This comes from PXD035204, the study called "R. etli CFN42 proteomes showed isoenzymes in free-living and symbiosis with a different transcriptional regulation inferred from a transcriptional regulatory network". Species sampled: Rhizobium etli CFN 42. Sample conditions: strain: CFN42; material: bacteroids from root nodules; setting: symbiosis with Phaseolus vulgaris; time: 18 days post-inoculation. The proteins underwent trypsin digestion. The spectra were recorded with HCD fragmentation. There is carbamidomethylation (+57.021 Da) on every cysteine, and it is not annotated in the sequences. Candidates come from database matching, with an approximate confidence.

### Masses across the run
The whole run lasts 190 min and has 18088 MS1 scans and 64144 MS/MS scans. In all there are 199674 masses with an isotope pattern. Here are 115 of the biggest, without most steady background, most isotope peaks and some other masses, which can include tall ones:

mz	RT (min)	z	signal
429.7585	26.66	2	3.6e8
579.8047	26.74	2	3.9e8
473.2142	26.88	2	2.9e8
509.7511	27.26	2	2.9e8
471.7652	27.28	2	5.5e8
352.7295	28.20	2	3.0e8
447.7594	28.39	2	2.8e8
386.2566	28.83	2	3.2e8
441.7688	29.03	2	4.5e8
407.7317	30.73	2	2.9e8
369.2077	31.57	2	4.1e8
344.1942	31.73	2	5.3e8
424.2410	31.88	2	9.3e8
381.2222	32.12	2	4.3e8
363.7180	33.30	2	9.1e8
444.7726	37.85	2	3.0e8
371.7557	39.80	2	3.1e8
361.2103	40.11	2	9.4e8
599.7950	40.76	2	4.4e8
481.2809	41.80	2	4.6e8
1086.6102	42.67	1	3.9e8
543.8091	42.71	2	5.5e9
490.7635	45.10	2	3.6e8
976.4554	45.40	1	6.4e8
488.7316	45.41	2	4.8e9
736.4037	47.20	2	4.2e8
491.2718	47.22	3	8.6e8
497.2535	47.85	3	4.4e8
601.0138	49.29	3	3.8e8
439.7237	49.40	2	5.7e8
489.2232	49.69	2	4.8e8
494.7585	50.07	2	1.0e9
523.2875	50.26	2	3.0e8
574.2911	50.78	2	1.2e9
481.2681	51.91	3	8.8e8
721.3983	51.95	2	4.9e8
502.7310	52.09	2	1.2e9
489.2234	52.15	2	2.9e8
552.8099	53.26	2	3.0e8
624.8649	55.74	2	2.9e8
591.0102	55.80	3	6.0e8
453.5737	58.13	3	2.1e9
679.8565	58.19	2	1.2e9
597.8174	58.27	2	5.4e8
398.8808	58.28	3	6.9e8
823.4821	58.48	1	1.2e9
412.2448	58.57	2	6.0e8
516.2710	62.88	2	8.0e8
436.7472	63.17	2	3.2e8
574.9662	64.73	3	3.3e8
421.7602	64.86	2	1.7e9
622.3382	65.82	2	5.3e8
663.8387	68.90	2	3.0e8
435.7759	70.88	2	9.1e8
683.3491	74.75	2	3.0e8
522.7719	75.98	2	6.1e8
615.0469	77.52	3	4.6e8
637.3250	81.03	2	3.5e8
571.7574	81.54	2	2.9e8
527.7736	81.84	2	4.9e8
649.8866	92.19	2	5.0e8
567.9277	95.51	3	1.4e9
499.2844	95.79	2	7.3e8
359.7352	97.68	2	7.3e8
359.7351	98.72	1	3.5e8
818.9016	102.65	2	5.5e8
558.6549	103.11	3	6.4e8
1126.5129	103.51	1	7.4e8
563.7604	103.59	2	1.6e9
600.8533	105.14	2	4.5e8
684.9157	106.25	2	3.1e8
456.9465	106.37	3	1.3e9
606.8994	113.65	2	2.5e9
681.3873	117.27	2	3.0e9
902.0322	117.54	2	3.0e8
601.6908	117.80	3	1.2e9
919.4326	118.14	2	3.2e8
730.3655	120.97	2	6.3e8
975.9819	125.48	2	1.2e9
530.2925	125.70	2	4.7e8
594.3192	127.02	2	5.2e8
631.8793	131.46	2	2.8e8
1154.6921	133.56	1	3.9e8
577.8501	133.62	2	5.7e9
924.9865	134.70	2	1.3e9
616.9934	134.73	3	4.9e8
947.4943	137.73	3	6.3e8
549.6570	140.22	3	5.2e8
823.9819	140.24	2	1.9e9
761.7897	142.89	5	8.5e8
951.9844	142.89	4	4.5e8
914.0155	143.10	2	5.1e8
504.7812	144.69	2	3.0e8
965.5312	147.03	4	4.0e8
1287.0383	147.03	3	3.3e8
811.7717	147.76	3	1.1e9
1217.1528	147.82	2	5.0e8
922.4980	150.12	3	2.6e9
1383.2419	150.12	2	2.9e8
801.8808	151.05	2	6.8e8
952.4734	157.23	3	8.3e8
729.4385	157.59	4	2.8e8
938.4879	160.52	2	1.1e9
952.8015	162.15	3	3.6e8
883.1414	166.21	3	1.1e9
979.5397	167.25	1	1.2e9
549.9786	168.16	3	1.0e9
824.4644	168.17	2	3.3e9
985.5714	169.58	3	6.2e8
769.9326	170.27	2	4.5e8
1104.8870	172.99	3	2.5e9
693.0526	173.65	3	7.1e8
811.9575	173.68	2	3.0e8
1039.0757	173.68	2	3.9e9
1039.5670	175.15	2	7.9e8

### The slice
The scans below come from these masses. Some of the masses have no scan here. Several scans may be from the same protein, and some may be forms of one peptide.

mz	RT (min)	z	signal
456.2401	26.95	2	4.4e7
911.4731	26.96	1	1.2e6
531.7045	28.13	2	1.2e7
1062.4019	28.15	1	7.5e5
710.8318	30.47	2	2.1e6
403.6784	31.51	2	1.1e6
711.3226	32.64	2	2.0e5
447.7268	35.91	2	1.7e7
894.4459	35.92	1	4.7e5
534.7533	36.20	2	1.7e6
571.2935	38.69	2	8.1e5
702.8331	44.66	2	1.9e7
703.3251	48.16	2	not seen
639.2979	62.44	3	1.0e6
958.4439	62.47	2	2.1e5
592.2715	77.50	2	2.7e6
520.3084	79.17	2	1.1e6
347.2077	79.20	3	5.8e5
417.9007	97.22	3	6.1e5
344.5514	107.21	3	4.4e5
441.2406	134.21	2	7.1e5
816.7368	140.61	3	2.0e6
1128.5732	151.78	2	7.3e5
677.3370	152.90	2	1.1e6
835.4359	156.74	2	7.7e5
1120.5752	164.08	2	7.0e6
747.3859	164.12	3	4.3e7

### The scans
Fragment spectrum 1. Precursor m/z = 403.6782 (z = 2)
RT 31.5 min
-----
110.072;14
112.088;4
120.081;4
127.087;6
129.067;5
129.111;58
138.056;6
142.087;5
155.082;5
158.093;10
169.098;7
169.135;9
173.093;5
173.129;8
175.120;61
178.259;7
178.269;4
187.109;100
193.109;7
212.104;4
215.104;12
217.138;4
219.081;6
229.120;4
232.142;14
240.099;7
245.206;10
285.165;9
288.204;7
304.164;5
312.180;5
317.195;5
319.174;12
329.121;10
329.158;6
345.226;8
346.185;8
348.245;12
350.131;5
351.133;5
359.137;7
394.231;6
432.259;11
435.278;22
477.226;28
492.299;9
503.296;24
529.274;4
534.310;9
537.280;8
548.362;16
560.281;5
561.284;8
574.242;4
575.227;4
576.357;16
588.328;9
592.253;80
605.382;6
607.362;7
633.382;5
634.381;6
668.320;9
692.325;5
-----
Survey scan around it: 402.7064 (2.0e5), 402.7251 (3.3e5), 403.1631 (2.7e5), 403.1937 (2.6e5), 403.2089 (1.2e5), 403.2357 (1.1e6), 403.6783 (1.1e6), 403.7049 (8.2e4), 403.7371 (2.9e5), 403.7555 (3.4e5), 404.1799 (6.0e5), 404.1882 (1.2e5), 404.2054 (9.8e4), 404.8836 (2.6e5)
Peptide call: DVDMNGR
Posterior probability: 0.99
Source protein: Thioesterase protein (RHE_CH00918, Q2KBQ7)
Annotated peaks:
- 112.088: immonium R-17
- 158.093: y1-17
- 175.120: y1
- 187.109: a2
- 215.104: b2
- 232.142: y2
- 329.158: y3-17
- 346.185: y3
- 477.226: y4
- 574.242: y5-18
- 575.227: y5-17
- 592.253: y5

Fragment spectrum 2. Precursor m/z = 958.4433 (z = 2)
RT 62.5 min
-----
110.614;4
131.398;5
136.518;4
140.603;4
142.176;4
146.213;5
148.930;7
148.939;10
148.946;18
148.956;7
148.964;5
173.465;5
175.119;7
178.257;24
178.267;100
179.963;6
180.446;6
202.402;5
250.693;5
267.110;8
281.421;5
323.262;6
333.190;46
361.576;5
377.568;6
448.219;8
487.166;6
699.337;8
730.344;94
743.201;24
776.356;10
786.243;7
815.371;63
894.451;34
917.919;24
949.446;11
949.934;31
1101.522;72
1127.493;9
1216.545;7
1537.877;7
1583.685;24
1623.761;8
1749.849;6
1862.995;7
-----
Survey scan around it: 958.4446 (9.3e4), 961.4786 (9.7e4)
Peptide call: GQGVDSRDPVEQAEDSAR
Posterior probability: 0.90
Source protein: Hydroxyethylthiazole kinase (thiM, Q2K0X8)
Annotated peaks:
- 175.119: y1
- 333.190: y3
- 448.219: y4
- 730.344: y13(2+)
- 776.356: y7
- 815.371: b8
- 949.446: precursor-18(2+)
- 949.934: precursor-17(2+)
- 1101.522: y10
- 1216.545: y11
- 1583.685: b15

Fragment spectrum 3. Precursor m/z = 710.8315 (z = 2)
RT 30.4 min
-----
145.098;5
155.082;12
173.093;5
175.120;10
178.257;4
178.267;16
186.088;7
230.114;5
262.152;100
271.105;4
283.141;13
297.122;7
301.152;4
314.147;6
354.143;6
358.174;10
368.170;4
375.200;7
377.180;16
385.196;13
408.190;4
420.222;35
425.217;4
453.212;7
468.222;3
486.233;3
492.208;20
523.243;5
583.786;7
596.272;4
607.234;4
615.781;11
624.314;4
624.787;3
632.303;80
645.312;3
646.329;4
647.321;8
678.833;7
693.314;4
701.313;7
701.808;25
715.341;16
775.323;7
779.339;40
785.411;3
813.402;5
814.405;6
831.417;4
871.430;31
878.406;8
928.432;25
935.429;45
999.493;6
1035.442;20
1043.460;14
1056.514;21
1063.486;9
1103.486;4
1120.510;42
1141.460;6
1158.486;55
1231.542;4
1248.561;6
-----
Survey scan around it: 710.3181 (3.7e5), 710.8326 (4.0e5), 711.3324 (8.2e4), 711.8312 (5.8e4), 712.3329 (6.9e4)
Peptide call: ATQGQGVM[Oxidation]PDGTSR
Posterior probability: 0.99
Source protein: S-(hydroxymethyl)glutathione dehydrogenase (adhCch, Q2K829)
Annotated peaks:
- 145.098: a2
- 155.082: b2-18
- 173.093: b2
- 175.120: y1
- 186.088: int. QG
- 230.114: int. TQ
- 262.152: y2
- 283.141: b3-18
- 301.152: b3
- 314.147: int. QGQ
- 358.174: b4
- 420.222: y4
- 468.222: y9(2+)
- 486.233: b5
- 523.243: y10-18(2+)
- 615.781: y12-18(2+)
- 624.314: b7-18
- 624.787: y12(2+)
- 632.303: y6
- 678.833: precursor-64(2+)
- 715.341: y7-64
- 779.339: y7
- 814.405: y8-64
- 871.430: y9-64
- 878.406: y8
- 935.429: y9
- 999.493: y10-64
- 1056.514: y11-64
- 1063.486: y10
- 1103.486: y11-17
- 1120.510: y11
- 1231.542: y12-17
- 1248.561: y12

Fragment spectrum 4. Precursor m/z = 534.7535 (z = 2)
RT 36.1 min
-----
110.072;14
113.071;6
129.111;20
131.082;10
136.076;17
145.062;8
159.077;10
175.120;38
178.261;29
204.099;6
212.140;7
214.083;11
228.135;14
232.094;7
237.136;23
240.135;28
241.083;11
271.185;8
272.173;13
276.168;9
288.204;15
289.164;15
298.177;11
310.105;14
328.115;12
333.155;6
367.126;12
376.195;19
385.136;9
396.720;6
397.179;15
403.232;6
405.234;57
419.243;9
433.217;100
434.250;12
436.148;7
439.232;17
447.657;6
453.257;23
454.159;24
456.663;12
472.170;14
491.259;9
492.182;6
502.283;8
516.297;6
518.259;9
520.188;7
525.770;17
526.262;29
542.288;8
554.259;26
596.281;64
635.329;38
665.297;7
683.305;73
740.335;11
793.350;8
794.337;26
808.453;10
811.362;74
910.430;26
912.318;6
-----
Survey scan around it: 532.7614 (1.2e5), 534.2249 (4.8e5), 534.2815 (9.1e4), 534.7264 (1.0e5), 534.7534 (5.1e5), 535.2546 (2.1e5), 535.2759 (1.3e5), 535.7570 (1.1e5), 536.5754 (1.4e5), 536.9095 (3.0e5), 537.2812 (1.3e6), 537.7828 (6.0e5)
Peptide call: GTVQEDYTR
Posterior probability: 0.99
Source protein: Glutathione import ATP-binding protein GsiA (dppFch3, Q2K346)
Annotated peaks:
- 131.082: a2
- 136.076: immonium Y
- 159.077: b2
- 175.120: y1
- 240.135: b3-18
- 276.168: y2
- 397.179: y6-18(2+)
- 439.232: y3
- 554.259: y4
- 665.297: y5-18
- 683.305: y5
- 794.337: y6-17
- 811.362: y6
- 910.430: y7

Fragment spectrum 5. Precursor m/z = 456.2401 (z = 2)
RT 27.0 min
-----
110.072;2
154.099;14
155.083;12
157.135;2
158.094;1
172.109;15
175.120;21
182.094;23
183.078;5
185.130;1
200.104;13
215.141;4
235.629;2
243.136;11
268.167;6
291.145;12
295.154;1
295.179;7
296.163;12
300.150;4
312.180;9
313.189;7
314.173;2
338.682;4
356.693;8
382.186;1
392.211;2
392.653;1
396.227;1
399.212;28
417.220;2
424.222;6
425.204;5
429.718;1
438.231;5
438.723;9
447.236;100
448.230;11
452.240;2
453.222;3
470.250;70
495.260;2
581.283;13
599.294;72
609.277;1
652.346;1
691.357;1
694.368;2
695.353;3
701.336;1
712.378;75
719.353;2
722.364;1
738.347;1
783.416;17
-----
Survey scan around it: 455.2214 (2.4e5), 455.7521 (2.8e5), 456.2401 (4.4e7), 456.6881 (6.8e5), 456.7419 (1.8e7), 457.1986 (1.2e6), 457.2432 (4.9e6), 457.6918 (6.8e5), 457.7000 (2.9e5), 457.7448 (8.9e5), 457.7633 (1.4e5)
Peptide call: QALEASHR
Posterior probability: 0.99
Source protein: S-(hydroxymethyl)glutathione dehydrogenase (adhCch, Q2K829)
Annotated peaks:
- 110.072: immonium H
- 157.135: int. AL-28
- 158.094: y1-17
- 172.109: a2
- 175.120: y1
- 182.094: b2-18
- 183.078: b2-17
- 185.130: int. AL
- 200.104: b2
- 215.141: int. LE-28
- 235.629: y4(2+)
- 243.136: int. LE
- 291.145: y5-18(2+)
- 295.154: y2-17
- 295.179: b3-18
- 296.163: b3-17
- 300.150: y5(2+)
- 312.180: y2
- 313.189: b3
- 314.173: int. ALE
- 356.693: y6(2+)
- 382.186: y3-17
- 392.211: y7(2+)
- 399.212: y3
- 424.222: b4-18
- 425.204: b4-17
- 447.236: precursor-18(2+)
- 452.240: y4-18
- 453.222: y4-17
- 470.250: y4
- 495.260: b5-18
- 581.283: y5-18
- 599.294: y5
- 694.368: y6-18
- 695.353: y6-17
- 712.378: y6
- 719.353: b7-18
- 783.416: y7

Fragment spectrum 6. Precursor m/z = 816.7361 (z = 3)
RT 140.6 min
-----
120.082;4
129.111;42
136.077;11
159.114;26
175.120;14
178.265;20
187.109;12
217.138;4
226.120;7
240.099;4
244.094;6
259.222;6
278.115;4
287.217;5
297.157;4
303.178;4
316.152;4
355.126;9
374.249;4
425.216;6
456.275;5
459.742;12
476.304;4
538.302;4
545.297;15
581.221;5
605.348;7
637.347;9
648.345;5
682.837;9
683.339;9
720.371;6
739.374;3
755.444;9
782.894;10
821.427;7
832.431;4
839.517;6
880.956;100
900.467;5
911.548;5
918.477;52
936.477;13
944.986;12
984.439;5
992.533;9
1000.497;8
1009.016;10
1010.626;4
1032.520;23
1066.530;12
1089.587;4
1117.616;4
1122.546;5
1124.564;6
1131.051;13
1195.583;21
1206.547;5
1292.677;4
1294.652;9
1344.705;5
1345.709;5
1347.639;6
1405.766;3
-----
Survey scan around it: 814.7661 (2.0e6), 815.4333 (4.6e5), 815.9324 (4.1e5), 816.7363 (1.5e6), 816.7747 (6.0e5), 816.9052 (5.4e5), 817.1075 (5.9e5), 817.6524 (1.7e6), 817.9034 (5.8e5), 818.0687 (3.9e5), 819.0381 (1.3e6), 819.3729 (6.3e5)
Peptide call: SVEDQQPVSLPEETRDWLYR isolated at M+1
Posterior probability: 0.99
Source protein: Thioesterase protein (RHE_CH00918, Q2KBQ7)
Annotated peaks:
- 136.077: immonium Y
- 159.114: a2
- 175.120: y1
- 187.109: b2
- 226.120: int. QP
- 244.094: int. DQ
- 316.152: b3
- 637.347: y4
- 682.837: y10(2+)
- 683.339: y10(2+) 13C
- 739.374: y11(2+)
- 782.894: y12(2+)
- 832.431: y13(2+)
- 880.956: y14(2+)
- 936.477: y15-17(2+)
- 944.986: y15(2+)
- 1000.497: y16-17(2+)
- 1009.016: y16(2+)
- 1066.530: y17(2+)
- 1122.546: y18-17(2+)
- 1131.051: y18(2+)
- 1347.639: y10-17

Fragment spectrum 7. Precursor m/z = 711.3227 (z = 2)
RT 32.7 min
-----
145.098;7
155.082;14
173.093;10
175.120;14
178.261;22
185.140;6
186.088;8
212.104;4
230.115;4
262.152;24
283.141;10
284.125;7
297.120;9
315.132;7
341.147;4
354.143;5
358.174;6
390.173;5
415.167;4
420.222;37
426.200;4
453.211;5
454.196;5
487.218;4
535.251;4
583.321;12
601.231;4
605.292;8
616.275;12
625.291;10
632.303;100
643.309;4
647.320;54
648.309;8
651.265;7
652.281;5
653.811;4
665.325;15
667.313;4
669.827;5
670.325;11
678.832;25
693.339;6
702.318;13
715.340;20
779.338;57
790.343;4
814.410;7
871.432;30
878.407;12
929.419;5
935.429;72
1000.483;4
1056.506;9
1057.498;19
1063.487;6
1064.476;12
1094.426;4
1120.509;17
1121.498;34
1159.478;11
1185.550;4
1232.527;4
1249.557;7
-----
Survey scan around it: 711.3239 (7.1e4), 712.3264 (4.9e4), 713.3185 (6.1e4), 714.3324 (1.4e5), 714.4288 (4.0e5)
Compared with scan 3, this peptide measures about 0.98 Da heavier. Shared peaks include scan 3's b4, y1, y2, y4, y6, y7, y8 and y9. Shifted by that mass: that scan's b5 to 487.218, y10 to 1064.476, y11 to 1121.498, y12 to 1249.557.
Peptide call: ATQGQ[Deamidated]GVM[Oxidation]PDGTSR
Posterior probability: 0.98
Source protein: S-(hydroxymethyl)glutathione dehydrogenase (adhCch, Q2K829)
Annotated peaks:
- 145.098: a2
- 155.082: b2-18
- 173.093: b2
- 175.120: y1
- 186.088: int. QG
- 212.104: int. TQ-18
- 230.115: int. TQ
- 262.152: y2
- 283.141: b3-18
- 284.125: b3-17
- 315.132: int. QGQ[Deamidated]
- 341.147: b4-17
- 358.174: b4
- 390.173: y7(2+)
- 420.222: y4
- 487.218: b5
- 535.251: y5
- 616.275: y12-18(2+)
- 625.291: b7-18
- 632.303: y6
- 643.309: b7
- 702.318: precursor-18(2+)
- 715.340: y7-64
- 779.338: y7
- 790.343: b8
- 814.410: y8-64
- 871.432: y9-64
- 878.407: y8
- 935.429: y9
- 1057.498: y11-64
- 1064.476: y10
- 1121.498: y11
- 1185.550: y12-64
- 1232.527: y12-17
- 1249.557: y12

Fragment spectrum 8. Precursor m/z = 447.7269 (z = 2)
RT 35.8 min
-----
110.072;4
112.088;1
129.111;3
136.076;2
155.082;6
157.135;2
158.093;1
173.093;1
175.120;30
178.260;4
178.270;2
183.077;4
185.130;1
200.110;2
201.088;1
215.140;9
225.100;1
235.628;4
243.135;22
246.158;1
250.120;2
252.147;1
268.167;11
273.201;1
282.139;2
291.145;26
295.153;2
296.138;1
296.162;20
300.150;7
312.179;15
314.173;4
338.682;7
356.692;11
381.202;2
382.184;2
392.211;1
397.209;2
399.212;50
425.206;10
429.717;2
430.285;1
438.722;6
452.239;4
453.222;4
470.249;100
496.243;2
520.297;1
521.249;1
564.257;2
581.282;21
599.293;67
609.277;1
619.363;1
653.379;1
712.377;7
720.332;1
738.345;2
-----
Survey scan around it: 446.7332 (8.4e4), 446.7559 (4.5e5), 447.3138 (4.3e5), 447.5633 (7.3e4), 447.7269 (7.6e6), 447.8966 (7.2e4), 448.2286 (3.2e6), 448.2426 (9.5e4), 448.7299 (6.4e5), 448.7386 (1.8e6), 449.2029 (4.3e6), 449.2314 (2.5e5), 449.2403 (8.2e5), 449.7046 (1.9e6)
Against scan 5, the neutral mass is about 17.03 Da lighter. Recurring here: scan 5's y3, y4, y4(2+), y5, y5(2+), y6, y6(2+) and y7(2+). Shifted by that mass: scan 5's b2 to 183.077, b3 to 296.162.
Peptide call: [Gln->pyro-Glu]-QALEASHR
Posterior probability: 0.99
Source protein: S-(hydroxymethyl)glutathione dehydrogenase (adhCch, Q2K829)
Annotated peaks:
- 110.072: immonium H
- 112.088: immonium R-17
- 155.082: a2
- 157.135: int. AL-28
- 158.093: y1-17
- 173.093: int. EA-28
- 175.120: y1
- 183.077: b2
- 185.130: int. AL
- 201.088: int. EA
- 215.140: int. LE-28
- 225.100: int. SH
- 235.628: y4(2+)
- 243.135: int. LE
- 268.167: a3
- 291.145: y5-18(2+)
- 295.153: y2-17
- 296.138: int. ASH
- 296.162: b3
- 300.150: y5(2+)
- 312.179: y2
- 314.173: int. ALE
- 356.692: y6(2+)
- 381.202: y3-18
- 382.184: y3-17
- 392.211: y7(2+)
- 397.209: a4
- 399.212: y3
- 425.206: b4
- 438.722: precursor-18(2+)
- 452.239: y4-18
- 453.222: y4-17
- 470.249: y4
- 496.243: b5
- 581.282: y5-18
- 599.293: y5
- 712.377: y6
- 720.332: b7

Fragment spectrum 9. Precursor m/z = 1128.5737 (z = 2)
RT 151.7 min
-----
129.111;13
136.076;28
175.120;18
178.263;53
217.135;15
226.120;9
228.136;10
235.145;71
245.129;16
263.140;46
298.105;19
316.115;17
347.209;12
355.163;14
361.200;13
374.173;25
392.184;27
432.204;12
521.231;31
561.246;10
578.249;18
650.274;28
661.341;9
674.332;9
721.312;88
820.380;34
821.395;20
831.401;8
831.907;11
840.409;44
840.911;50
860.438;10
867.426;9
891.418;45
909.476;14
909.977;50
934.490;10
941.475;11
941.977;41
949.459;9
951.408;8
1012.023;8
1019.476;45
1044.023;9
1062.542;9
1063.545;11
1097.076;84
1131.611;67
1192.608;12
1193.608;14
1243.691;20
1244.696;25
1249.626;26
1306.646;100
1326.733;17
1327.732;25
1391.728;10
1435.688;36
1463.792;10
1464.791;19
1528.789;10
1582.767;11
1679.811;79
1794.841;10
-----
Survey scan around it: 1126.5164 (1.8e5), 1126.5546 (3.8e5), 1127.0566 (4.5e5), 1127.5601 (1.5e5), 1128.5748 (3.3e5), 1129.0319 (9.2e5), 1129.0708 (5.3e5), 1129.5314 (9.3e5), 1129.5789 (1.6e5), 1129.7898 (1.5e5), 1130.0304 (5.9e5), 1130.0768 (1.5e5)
Peptide call: VAGFPQEHM[Oxidation]LPVLFIECPR
Posterior probability: 0.90
Source protein: Protein-export protein SecB (secB, Q2KE96)
Annotated peaks:
- 175.120: y1
- 228.136: b3
- 432.204: y3
- 561.246: y4
- 674.332: y5
- 821.395: y6
- 909.476: y15-64(2+)
- 934.490: y7
- 941.475: y15(2+)
- 949.459: b9-64
- 1062.542: b10-64
- 1063.545: b10-64 13C
- 1243.691: y10
- 1244.696: y10 13C
- 1326.733: y11-64
- 1327.732: y11-64 13C
- 1463.792: y12-64

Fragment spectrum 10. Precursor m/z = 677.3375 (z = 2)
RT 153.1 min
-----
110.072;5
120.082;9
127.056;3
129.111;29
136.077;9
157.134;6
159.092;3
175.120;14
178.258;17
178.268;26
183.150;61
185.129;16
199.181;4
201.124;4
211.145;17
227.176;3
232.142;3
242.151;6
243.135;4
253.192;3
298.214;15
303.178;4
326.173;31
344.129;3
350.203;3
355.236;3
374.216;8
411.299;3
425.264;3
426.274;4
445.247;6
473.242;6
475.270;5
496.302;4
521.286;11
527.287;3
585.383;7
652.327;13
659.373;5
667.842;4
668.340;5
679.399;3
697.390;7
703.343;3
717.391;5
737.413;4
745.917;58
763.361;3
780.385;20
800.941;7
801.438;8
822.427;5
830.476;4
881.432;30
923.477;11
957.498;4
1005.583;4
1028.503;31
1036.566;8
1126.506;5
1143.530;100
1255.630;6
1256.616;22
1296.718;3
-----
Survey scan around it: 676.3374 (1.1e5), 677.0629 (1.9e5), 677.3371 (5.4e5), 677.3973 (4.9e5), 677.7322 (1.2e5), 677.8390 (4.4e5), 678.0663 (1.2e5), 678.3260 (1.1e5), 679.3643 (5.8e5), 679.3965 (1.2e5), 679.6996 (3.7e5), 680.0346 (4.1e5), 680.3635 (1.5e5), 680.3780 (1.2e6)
Peptide call: PIDFTQMFAQR
Posterior probability: 0.99
Source protein: Protein-export protein SecB (secB, Q2KE96)
Annotated peaks:
- 120.082: immonium F
- 175.120: y1
- 183.150: a2
- 211.145: b2
- 303.178: y2
- 326.173: b3
- 374.216: y3
- 445.247: a4
- 473.242: b4
- 521.286: y4
- 652.327: y5
- 763.361: y6-17
- 780.385: y6
- 881.432: y7
- 1028.503: y8
- 1126.506: y9-17
- 1143.530: y9
- 1256.616: y10

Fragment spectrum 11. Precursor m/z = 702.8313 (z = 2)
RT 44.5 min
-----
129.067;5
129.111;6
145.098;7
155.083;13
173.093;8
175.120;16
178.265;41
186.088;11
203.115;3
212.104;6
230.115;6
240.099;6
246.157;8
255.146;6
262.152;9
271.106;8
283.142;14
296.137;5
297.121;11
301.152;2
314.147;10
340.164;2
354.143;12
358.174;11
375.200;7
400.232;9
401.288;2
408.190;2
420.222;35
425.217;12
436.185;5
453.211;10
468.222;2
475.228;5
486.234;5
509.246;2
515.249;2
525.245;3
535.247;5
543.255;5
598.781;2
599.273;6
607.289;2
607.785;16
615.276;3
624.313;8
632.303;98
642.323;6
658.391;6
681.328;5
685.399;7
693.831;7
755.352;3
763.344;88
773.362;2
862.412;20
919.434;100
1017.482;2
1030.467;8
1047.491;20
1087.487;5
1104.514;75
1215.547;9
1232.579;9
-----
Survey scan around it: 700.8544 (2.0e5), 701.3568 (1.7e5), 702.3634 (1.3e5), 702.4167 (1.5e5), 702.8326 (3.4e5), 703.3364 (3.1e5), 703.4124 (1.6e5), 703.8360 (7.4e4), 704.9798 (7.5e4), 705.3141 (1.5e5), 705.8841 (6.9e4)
Relative to scan 3, the neutral mass is about 16.00 Da lighter. Shared peaks include that scan's b2, b3, b4, b5, y1, y2, y4 and y6. Moved by the same mass: scan 3's y7 to 763.344, y8 to 862.412, y9 to 919.434, y10 to 1047.491, y11 to 1104.514.
Peptide call: ATQGQGVMPDGTSR
Posterior probability: 0.99
Source protein: S-(hydroxymethyl)glutathione dehydrogenase (adhCch, Q2K829)
Annotated peaks:
- 145.098: a2
- 155.083: b2-18
- 173.093: b2
- 175.120: y1
- 186.088: int. QG
- 212.104: int. TQ-18
- 230.115: int. TQ
- 262.152: y2
- 283.142: b3-18
- 301.152: b3
- 314.147: int. QGQ
- 340.164: b4-18
- 358.174: b4
- 420.222: y4
- 468.222: b5-18
- 486.234: b5
- 515.249: y10-18(2+)
- 525.245: b6-18
- 535.247: y5
- 543.255: b6
- 607.785: y12-18(2+)
- 615.276: y6-17
- 624.313: b7-18
- 632.303: y6
- 642.323: b7
- 693.831: precursor-18(2+)
- 755.352: b8-18
- 763.344: y7
- 773.362: b8
- 862.412: y8
- 919.434: y9
- 1030.467: y10-17
- 1047.491: y10
- 1087.487: y11-17
- 1104.514: y11
- 1215.547: y12-17
- 1232.579: y12

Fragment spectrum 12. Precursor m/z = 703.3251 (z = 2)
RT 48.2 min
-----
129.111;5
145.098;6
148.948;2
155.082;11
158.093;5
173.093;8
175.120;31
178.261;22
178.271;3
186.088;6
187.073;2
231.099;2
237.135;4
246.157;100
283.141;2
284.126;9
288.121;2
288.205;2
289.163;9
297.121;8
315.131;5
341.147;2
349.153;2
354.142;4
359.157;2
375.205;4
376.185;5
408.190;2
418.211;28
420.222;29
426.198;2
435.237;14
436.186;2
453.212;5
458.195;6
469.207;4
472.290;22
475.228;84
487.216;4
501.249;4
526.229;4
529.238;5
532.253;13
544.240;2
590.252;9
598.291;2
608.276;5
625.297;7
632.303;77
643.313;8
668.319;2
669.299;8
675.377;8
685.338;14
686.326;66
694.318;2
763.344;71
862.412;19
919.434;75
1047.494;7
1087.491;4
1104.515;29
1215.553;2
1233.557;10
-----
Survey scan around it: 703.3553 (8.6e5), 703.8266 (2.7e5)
Against scan 11, this peptide measures about 0.99 Da heavier. Shared peaks include that scan's y1, y4, y6, y7, y8, y9, y10 and y11. Moved by the same mass: scan 11's b4 to 359.157, b5 to 487.216, b6 to 544.240, b7 to 643.313, y12 to 1233.557.
Peptide call: ATQ[Deamidated]GQGVMPDGTSR
Posterior probability: 0.99
Source protein: S-(hydroxymethyl)glutathione dehydrogenase (adhCch, Q2K829)
Annotated peaks:
- 145.098: a2
- 155.082: b2-18
- 158.093: y1-17
- 173.093: b2
- 175.120: y1
- 186.088: int. GQ
- 187.073: int. Q[Deamidated]G
- 231.099: int. TQ[Deamidated]
- 284.126: b3-18
- 288.121: int. TQ[Deamidated]G
- 315.131: int. Q[Deamidated]GQ
- 341.147: b4-18
- 359.157: b4
- 420.222: y4
- 469.207: b5-18
- 487.216: b5
- 526.229: b6-18
- 544.240: b6
- 608.276: y12-18(2+)
- 625.297: b7-18
- 632.303: y6
- 643.313: b7
- 694.318: precursor-18(2+)
- 763.344: y7
- 862.412: y8
- 919.434: y9
- 1047.494: y10
- 1087.491: y11-17
- 1104.515: y11
- 1215.553: y12-18
- 1233.557: y12

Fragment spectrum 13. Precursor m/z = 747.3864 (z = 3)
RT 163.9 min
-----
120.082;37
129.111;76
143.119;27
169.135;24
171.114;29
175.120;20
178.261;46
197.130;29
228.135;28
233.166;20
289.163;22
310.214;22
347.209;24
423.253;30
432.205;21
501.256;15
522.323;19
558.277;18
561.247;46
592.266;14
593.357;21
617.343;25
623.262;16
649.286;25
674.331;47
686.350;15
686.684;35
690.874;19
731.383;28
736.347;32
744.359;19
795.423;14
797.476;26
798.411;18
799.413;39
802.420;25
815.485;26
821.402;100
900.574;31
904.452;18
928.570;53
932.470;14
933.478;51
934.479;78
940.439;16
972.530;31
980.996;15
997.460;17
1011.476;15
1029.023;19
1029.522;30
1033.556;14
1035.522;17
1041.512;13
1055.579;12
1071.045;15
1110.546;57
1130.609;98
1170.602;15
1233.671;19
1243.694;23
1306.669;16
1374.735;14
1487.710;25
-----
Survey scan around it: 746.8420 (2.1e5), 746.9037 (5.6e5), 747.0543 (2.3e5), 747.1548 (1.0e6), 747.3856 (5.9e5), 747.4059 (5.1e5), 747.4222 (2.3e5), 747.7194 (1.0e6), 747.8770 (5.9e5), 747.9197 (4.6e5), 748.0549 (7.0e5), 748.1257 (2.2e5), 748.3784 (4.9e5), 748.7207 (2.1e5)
Against scan 9, this peptide measures about 16.00 Da lighter. The peaks in common include scan 9's b3, y1, y3, y4, y5, y6, y7 and y10. Shifted by that mass, divided by the ion's charge: that scan's y15(2+) to 933.478.
Peptide call: VAGFPQEHMLPVLFIECPR
Posterior probability: 0.99
Source protein: Protein-export protein SecB (secB, Q2KE96)
Annotated peaks:
- 120.082: immonium F
- 143.119: a2
- 169.135: int. PV-28
- 171.114: b2
- 175.120: y1
- 197.130: int. PV
- 228.135: b3
- 310.214: int. LPV
- 432.205: y3
- 561.247: y4
- 623.262: int. PQEHM
- 674.331: y5
- 736.347: int. PQEHML
- 821.402: y6
- 933.478: y15(2+)
- 934.479: y7
- 997.460: b9
- 1033.556: y8
- 1035.522: y17(2+)
- 1071.045: y18(2+)
- 1110.546: b10
- 1130.609: y9
- 1243.694: y10
- 1306.669: b12
- 1374.735: y11

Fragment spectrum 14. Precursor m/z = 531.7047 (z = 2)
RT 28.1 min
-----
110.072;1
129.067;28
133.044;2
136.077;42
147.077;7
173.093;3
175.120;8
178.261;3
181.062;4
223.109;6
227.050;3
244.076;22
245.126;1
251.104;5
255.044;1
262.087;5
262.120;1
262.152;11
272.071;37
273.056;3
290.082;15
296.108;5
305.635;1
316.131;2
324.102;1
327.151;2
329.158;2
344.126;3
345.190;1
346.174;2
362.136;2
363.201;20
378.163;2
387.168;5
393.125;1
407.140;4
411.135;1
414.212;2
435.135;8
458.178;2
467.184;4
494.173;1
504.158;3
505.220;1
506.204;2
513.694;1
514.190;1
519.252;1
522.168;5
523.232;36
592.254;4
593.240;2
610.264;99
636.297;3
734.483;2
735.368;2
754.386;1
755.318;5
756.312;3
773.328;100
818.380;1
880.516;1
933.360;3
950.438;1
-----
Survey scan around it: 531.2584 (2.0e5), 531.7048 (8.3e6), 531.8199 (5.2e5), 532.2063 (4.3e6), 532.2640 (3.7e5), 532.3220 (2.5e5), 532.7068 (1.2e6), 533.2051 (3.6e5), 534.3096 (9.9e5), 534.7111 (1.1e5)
Peptide call: ECYSCTSR
Posterior probability: 0.99
Source protein: S-(hydroxymethyl)glutathione dehydrogenase (adhCch, Q2K829)
Annotated peaks:
- 133.044: immonium C(cam)
- 136.077: immonium Y
- 175.120: y1
- 223.109: int. YS-28
- 245.126: y2-17
- 251.104: int. YS
- 262.087: a2
- 262.120: y4(2+)
- 262.152: y2
- 272.071: b2-18
- 290.082: b2
- 296.108: int. CY-28
- 305.635: y5(2+)
- 324.102: int. CY
- 345.190: y3-18
- 346.174: y3-17
- 363.201: y3
- 378.163: y6-18(2+)
- 387.168: y6(2+)
- 393.125: int. CYS-18
- 411.135: int. CYS
- 435.135: b3-18
- 458.178: y7-18(2+)
- 467.184: y7(2+)
- 505.220: y4-18
- 506.204: y4-17
- 522.168: b4-18
- 523.232: y4
- 592.254: y5-18
- 593.240: y5-17
- 610.264: y5
- 755.318: y6-18
- 773.328: y6
- 933.360: y7

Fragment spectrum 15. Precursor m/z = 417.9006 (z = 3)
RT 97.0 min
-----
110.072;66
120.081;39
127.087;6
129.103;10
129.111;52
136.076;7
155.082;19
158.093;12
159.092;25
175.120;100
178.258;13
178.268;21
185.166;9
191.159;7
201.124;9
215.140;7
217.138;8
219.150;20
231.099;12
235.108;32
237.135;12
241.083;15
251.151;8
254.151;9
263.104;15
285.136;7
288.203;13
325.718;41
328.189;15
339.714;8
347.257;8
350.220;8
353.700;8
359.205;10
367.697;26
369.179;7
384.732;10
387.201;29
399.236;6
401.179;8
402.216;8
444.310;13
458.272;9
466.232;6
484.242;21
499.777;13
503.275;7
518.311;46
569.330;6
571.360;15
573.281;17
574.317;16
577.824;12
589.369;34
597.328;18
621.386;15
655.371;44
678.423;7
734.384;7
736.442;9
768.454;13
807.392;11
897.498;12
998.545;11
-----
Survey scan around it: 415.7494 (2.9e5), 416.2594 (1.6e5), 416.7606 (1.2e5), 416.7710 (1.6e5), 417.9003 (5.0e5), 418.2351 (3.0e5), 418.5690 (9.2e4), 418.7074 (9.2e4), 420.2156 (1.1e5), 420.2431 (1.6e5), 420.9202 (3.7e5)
Peptide call: PGVTEIHVPFR
Posterior probability: 0.99
Source protein: Thioesterase protein (RHE_CH00918, Q2KBQ7)
Annotated peaks:
- 110.072: immonium H
- 120.081: immonium F
- 127.087: a2
- 155.082: b2
- 158.093: y1-17
- 175.120: y1
- 201.124: int. VT
- 231.099: int. TE
- 237.135: int. HV
- 251.151: int. IH
- 254.151: b3
- 328.189: y5(2+)
- 350.220: int. IHV
- 367.697: b7(2+)
- 384.732: y6(2+)
- 402.216: y3-17
- 466.232: b5-18
- 484.242: b5
- 499.777: y8(2+)
- 518.311: y4
- 569.330: a6
- 577.824: y10(2+)
- 597.328: b6
- 655.371: y5
- 734.384: b7
- 768.454: y6
- 897.498: y7
- 998.545: y8

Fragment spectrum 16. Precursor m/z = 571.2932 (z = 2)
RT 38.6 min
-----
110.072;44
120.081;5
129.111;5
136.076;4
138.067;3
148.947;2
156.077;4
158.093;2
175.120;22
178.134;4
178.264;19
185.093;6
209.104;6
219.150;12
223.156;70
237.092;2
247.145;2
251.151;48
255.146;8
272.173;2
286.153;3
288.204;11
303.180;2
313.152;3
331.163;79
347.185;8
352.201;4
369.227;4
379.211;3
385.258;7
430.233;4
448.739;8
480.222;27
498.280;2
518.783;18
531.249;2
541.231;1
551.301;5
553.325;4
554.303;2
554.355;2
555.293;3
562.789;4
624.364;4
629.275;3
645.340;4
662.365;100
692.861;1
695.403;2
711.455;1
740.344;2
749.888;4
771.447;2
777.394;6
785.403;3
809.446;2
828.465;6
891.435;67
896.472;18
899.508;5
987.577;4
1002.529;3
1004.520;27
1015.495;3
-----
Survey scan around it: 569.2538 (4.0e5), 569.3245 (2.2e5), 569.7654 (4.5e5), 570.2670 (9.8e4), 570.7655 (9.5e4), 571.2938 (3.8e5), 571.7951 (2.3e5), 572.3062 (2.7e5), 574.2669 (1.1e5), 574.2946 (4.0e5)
Peptide call: HINDPYVQR
Posterior probability: 0.99
Source protein: Ribosomal RNA large subunit methyltransferase E (rlmE, Q2KC36)
Annotated peaks:
- 110.072: immonium H
- 136.076: immonium Y
- 158.093: y1-17
- 175.120: y1
- 223.156: a2
- 251.151: b2
- 286.153: y2-17
- 303.180: y2
- 347.185: b3-18
- 480.222: b4
- 645.340: y5-17
- 662.365: y5
- 740.344: b6
- 777.394: y6
- 891.435: y7
- 1004.520: y8

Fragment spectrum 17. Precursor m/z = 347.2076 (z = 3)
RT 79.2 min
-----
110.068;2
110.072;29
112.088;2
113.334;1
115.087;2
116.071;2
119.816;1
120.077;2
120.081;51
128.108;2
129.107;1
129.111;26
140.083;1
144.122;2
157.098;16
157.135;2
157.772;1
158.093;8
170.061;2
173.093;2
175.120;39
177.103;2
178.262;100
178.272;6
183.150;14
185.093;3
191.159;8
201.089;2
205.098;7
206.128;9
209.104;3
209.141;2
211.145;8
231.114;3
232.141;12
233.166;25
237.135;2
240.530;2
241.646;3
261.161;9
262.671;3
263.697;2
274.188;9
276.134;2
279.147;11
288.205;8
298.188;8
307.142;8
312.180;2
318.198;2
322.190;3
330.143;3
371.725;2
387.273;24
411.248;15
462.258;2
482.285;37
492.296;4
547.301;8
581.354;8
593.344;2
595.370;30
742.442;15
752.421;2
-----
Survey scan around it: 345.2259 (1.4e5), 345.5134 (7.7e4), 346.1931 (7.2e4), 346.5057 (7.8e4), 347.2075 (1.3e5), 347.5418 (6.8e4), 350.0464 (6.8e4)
Peptide call: SPLFLAHVR
Posterior probability: 0.99
Source protein: Glutamine amidotransferase protein (RHE_CH00341, Q2KDC3)
Annotated peaks:
- 110.072: immonium H
- 112.088: immonium R-17
- 120.081: immonium F
- 157.098: a2
- 158.093: y1-17
- 175.120: y1
- 183.150: int. PL-28
- 185.093: b2
- 206.128: y3(2+)
- 209.104: int. AH
- 209.141: int. HV-28
- 211.145: int. PL
- 233.166: int. LF-28
- 237.135: int. HV
- 241.646: y4(2+)
- 261.161: int. LF
- 274.188: y2
- 298.188: y5(2+)
- 318.198: y8(3+)
- 322.190: int. LAH
- 371.725: y6(2+)
- 411.248: y3
- 482.285: y4
- 595.370: y5
- 742.442: y6

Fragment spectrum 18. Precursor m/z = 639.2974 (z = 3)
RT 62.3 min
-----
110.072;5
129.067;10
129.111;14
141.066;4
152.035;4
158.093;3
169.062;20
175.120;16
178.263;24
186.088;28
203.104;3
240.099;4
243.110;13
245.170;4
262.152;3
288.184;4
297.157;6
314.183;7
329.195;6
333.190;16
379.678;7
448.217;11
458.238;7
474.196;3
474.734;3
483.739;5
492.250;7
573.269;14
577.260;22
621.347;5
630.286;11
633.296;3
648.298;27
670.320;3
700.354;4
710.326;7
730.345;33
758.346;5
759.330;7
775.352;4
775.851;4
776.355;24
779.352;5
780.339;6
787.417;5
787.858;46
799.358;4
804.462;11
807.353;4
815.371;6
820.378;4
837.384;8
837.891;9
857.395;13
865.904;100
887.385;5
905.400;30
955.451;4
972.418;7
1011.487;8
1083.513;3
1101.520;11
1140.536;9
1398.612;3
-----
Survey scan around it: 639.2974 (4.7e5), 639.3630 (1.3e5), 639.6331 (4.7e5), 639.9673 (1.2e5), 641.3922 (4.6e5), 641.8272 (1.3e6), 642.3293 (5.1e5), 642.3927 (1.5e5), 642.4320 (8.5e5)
The same neutral mass as scan 2, at another charge and at about the same time. Shared peaks include that scan's b8, y1, y3, y4, y7, y10 and y13(2+).
Peptide call: GQGVDSRDPVEQAEDSAR
Posterior probability: 0.99
Source protein: Hydroxyethylthiazole kinase (thiM, Q2K0X8)
Annotated peaks:
- 158.093: a2
- 169.062: b2-17
- 175.120: y1
- 186.088: b2
- 243.110: b3
- 333.190: y3
- 379.678: y7-18(2+)
- 448.217: y4
- 458.238: int. VDSR
- 474.196: int. DSRD
- 577.260: y5
- 630.286: y6-18
- 633.296: precursor-18(3+)
- 648.298: y6
- 670.320: b13(2+)
- 730.345: y13(2+)
- 758.346: y7-18
- 759.330: y7-17
- 776.355: y7
- 779.352: y14-17(2+)
- 787.858: y14(2+)
- 815.371: b8
- 857.395: y16-17(2+)
- 865.904: y16(2+)
- 887.385: y8-18
- 905.400: y8
- 1011.487: b10
- 1083.513: y10-18
- 1101.520: y10
- 1140.536: b11

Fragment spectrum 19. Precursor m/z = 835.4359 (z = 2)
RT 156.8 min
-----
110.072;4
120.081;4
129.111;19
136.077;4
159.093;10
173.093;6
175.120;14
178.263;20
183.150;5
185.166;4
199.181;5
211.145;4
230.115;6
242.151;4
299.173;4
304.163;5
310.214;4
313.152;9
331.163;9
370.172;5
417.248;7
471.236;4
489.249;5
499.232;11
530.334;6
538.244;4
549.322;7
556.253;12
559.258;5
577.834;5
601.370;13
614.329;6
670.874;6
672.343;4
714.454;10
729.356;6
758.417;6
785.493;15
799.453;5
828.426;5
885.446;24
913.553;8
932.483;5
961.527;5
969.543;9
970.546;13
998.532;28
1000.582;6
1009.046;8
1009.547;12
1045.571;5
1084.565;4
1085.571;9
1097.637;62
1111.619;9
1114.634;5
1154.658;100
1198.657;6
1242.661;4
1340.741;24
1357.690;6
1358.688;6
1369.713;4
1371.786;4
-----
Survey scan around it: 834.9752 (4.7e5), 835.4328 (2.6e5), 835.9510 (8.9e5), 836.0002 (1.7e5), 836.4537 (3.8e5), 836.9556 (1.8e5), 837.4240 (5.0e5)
Peptide call: LAGADMIIGVDINPDR
Posterior probability: 0.99
Source protein: S-(hydroxymethyl)glutathione dehydrogenase (adhCch, Q2K829)
Annotated peaks:
- 175.120: y1
- 242.151: b3
- 370.172: y3-17
- 559.258: b6
- 614.329: y5
- 672.343: b7
- 729.356: y6
- 828.426: y7
- 885.446: y8
- 998.532: y9
- 1111.619: y10
- 1242.661: y11
- 1357.690: y12
- 1358.688: y12 13C

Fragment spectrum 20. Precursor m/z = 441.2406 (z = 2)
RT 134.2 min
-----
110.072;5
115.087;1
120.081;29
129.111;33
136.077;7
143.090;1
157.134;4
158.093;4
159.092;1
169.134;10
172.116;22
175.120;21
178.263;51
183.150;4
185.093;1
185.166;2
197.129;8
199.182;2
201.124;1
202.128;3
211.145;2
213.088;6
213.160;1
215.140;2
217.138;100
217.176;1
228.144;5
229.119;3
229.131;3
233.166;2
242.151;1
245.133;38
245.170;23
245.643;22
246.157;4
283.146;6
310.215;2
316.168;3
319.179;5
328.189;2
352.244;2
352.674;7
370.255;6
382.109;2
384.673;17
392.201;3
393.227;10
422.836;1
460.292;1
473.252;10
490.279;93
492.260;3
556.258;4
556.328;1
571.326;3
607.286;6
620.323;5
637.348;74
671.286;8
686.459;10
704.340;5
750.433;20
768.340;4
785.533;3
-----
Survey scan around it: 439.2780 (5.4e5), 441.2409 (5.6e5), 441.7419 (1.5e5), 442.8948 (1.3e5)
Peptide call: MLFPFAR
Posterior probability: 0.99
Source protein: Protein-export protein SecB (secB, Q2KE96)
Annotated peaks:
- 120.081: immonium F
- 158.093: y1-17
- 175.120: y1
- 217.138: a2
- 229.131: y2-17
- 245.133: b2
- 245.643: y4(2+)
- 246.157: y2
- 316.168: int. PFA
- 319.179: y5(2+)
- 392.201: b3
- 393.227: y3
- 473.252: y4-17
- 490.279: y4
- 620.323: y5-17
- 637.348: y5
- 750.433: y6

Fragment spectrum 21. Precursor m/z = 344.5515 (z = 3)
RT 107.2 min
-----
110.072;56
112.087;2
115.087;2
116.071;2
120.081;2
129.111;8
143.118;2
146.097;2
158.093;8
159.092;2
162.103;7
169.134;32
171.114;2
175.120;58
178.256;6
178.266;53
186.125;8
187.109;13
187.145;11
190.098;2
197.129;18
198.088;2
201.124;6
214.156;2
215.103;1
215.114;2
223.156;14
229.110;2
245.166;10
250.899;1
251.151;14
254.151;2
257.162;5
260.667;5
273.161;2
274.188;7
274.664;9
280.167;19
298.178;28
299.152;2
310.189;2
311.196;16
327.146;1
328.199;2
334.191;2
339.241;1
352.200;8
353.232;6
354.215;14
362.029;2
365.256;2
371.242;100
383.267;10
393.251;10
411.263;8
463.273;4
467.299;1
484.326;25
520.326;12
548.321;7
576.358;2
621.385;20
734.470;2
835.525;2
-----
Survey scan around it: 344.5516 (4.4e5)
Peptide call: unassigned

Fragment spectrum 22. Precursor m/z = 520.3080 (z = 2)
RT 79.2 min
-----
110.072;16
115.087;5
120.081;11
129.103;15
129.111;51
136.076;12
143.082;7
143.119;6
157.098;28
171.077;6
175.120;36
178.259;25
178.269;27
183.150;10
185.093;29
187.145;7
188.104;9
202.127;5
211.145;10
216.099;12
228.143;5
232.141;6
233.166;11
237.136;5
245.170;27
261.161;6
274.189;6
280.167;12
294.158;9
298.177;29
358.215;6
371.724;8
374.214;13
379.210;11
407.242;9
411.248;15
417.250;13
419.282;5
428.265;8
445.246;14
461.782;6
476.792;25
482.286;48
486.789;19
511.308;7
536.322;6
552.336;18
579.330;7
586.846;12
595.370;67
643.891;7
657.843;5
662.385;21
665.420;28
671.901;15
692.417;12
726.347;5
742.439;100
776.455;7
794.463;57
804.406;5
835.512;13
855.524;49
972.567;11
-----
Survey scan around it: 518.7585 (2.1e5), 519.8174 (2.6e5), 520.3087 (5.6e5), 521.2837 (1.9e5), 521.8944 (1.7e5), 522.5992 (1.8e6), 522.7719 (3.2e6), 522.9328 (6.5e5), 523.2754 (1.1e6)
Same neutral mass as scan 17, at another charge and at about the same time. Shared peaks include scan 17's b2, y1, y2, y3, y4, y5, y6 and y6(2+).
Peptide call: SPLFLAHVR
Posterior probability: 0.99
Source protein: Glutamine amidotransferase protein (RHE_CH00341, Q2KDC3)
Annotated peaks:
- 110.072: immonium H
- 120.081: immonium F
- 157.098: a2
- 175.120: y1
- 183.150: int. PL-28
- 185.093: b2
- 211.145: int. PL
- 233.166: int. LF-28
- 237.136: int. HV
- 261.161: int. LF
- 274.189: y2
- 280.167: b3-18
- 298.177: b3
- 358.215: int. PLF
- 371.724: y6(2+)
- 411.248: y3
- 417.250: a4
- 428.265: y7(2+)
- 445.246: b4
- 476.792: y8(2+)
- 482.286: y4
- 511.308: precursor-18(2+)
- 595.370: y5
- 742.439: y6
- 855.524: y7

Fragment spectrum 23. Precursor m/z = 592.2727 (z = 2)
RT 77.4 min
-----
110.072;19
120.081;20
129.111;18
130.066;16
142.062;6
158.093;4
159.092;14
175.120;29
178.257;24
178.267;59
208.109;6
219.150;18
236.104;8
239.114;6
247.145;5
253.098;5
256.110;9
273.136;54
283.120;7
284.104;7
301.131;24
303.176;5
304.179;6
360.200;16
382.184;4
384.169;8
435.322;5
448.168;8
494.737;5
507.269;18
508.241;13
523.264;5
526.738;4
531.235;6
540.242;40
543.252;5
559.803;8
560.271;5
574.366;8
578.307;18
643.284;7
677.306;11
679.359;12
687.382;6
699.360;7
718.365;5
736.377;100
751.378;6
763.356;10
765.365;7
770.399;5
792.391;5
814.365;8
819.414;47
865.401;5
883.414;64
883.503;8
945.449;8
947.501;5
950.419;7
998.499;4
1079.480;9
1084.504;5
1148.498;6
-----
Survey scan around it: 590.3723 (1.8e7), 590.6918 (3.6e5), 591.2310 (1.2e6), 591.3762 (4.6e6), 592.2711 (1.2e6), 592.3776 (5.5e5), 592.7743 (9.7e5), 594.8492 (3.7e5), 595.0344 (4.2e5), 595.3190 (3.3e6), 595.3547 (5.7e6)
Peptide call: NWM[Oxidation]GTAFGGAR
Posterior probability: 0.99
Source protein: S-(hydroxymethyl)glutathione dehydrogenase (adhCch, Q2K829)
Annotated peaks:
- 120.081: immonium F
- 158.093: y1-17
- 159.092: immonium W
- 175.120: y1
- 273.136: a2
- 283.120: b2-18
- 284.104: b2-17
- 301.131: b2
- 303.176: y3
- 360.200: y4
- 384.169: b3-64
- 448.168: b3
- 507.269: y5
- 526.738: y10-17(2+)
- 560.271: precursor-64(2+)
- 578.307: y6
- 679.359: y7
- 718.365: y8-18
- 736.377: y8
- 819.414: y9-64
- 865.401: y9-18
- 883.414: y9

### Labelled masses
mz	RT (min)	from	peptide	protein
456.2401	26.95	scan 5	QALEASHR	adhCch
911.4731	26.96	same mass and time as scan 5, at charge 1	QALEASHR	adhCch
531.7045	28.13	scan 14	ECYSCTSR	adhCch
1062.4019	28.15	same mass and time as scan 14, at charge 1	ECYSCTSR	adhCch
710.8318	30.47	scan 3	ATQGQGVM[Oxidation]PDGTSR	adhCch
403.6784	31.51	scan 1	DVDMNGR	Thioesterase protein (Q2KBQ7)
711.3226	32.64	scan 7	ATQGQ[Deamidated]GVM[Oxidation]PDGTSR	adhCch
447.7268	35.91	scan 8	[Gln->pyro-Glu]-QALEASHR	adhCch
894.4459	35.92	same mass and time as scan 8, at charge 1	[Gln->pyro-Glu]-QALEASHR	adhCch
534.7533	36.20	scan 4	GTVQEDYTR	dppFch3
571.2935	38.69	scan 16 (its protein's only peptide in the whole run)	HINDPYVQR	rlmE (rests on one peptide)
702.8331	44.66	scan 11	ATQGQGVMPDGTSR	adhCch
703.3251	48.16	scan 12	ATQ[Deamidated]GQGVMPDGTSR	adhCch
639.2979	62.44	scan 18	GQGVDSRDPVEQAEDSAR	thiM
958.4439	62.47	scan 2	GQGVDSRDPVEQAEDSAR	thiM
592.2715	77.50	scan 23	NWM[Oxidation]GTAFGGAR	adhCch
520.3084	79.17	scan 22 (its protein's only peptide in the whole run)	SPLFLAHVR	Glutamine amidotransferase protein (Q2KDC3) (rests on one peptide)
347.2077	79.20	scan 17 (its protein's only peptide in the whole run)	SPLFLAHVR	Glutamine amidotransferase protein (Q2KDC3) (rests on one peptide)
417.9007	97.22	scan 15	PGVTEIHVPFR	Thioesterase protein (Q2KBQ7)
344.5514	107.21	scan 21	unknown	-
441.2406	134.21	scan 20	MLFPFAR	secB
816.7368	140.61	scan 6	SVEDQQPVSLPEETRDWLYR isolated at M+1	Thioesterase protein (Q2KBQ7)
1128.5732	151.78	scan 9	VAGFPQEHM[Oxidation]LPVLFIECPR	secB
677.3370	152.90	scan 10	PIDFTQMFAQR	secB
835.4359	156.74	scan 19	LAGADMIIGVDINPDR	adhCch
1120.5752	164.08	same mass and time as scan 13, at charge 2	VAGFPQEHMLPVLFIECPR	secB
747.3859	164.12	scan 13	VAGFPQEHMLPVLFIECPR	secB

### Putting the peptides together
- Scans 1, 6 and 15: 3 peptides of Thioesterase protein (RHE_CH00918, Q2KBQ7). These scans cover residues 7-24 and 111-130 of its 133 residues.
- Scans 3, 5, 7, 8, 11, 12, 14, 19 and 23: 5 peptides of S-(hydroxymethyl)glutathione dehydrogenase (adhCch, Q2K829). These scans cover residues 94-101, 111-124, 208-223, 278-285 and 314-324 of its 375 residues.
- Scans 9, 10, 13 and 20: 3 peptides of Protein-export protein SecB (secB, Q2KE96). These scans cover residues 91-116 and 135-145 of its 160 residues.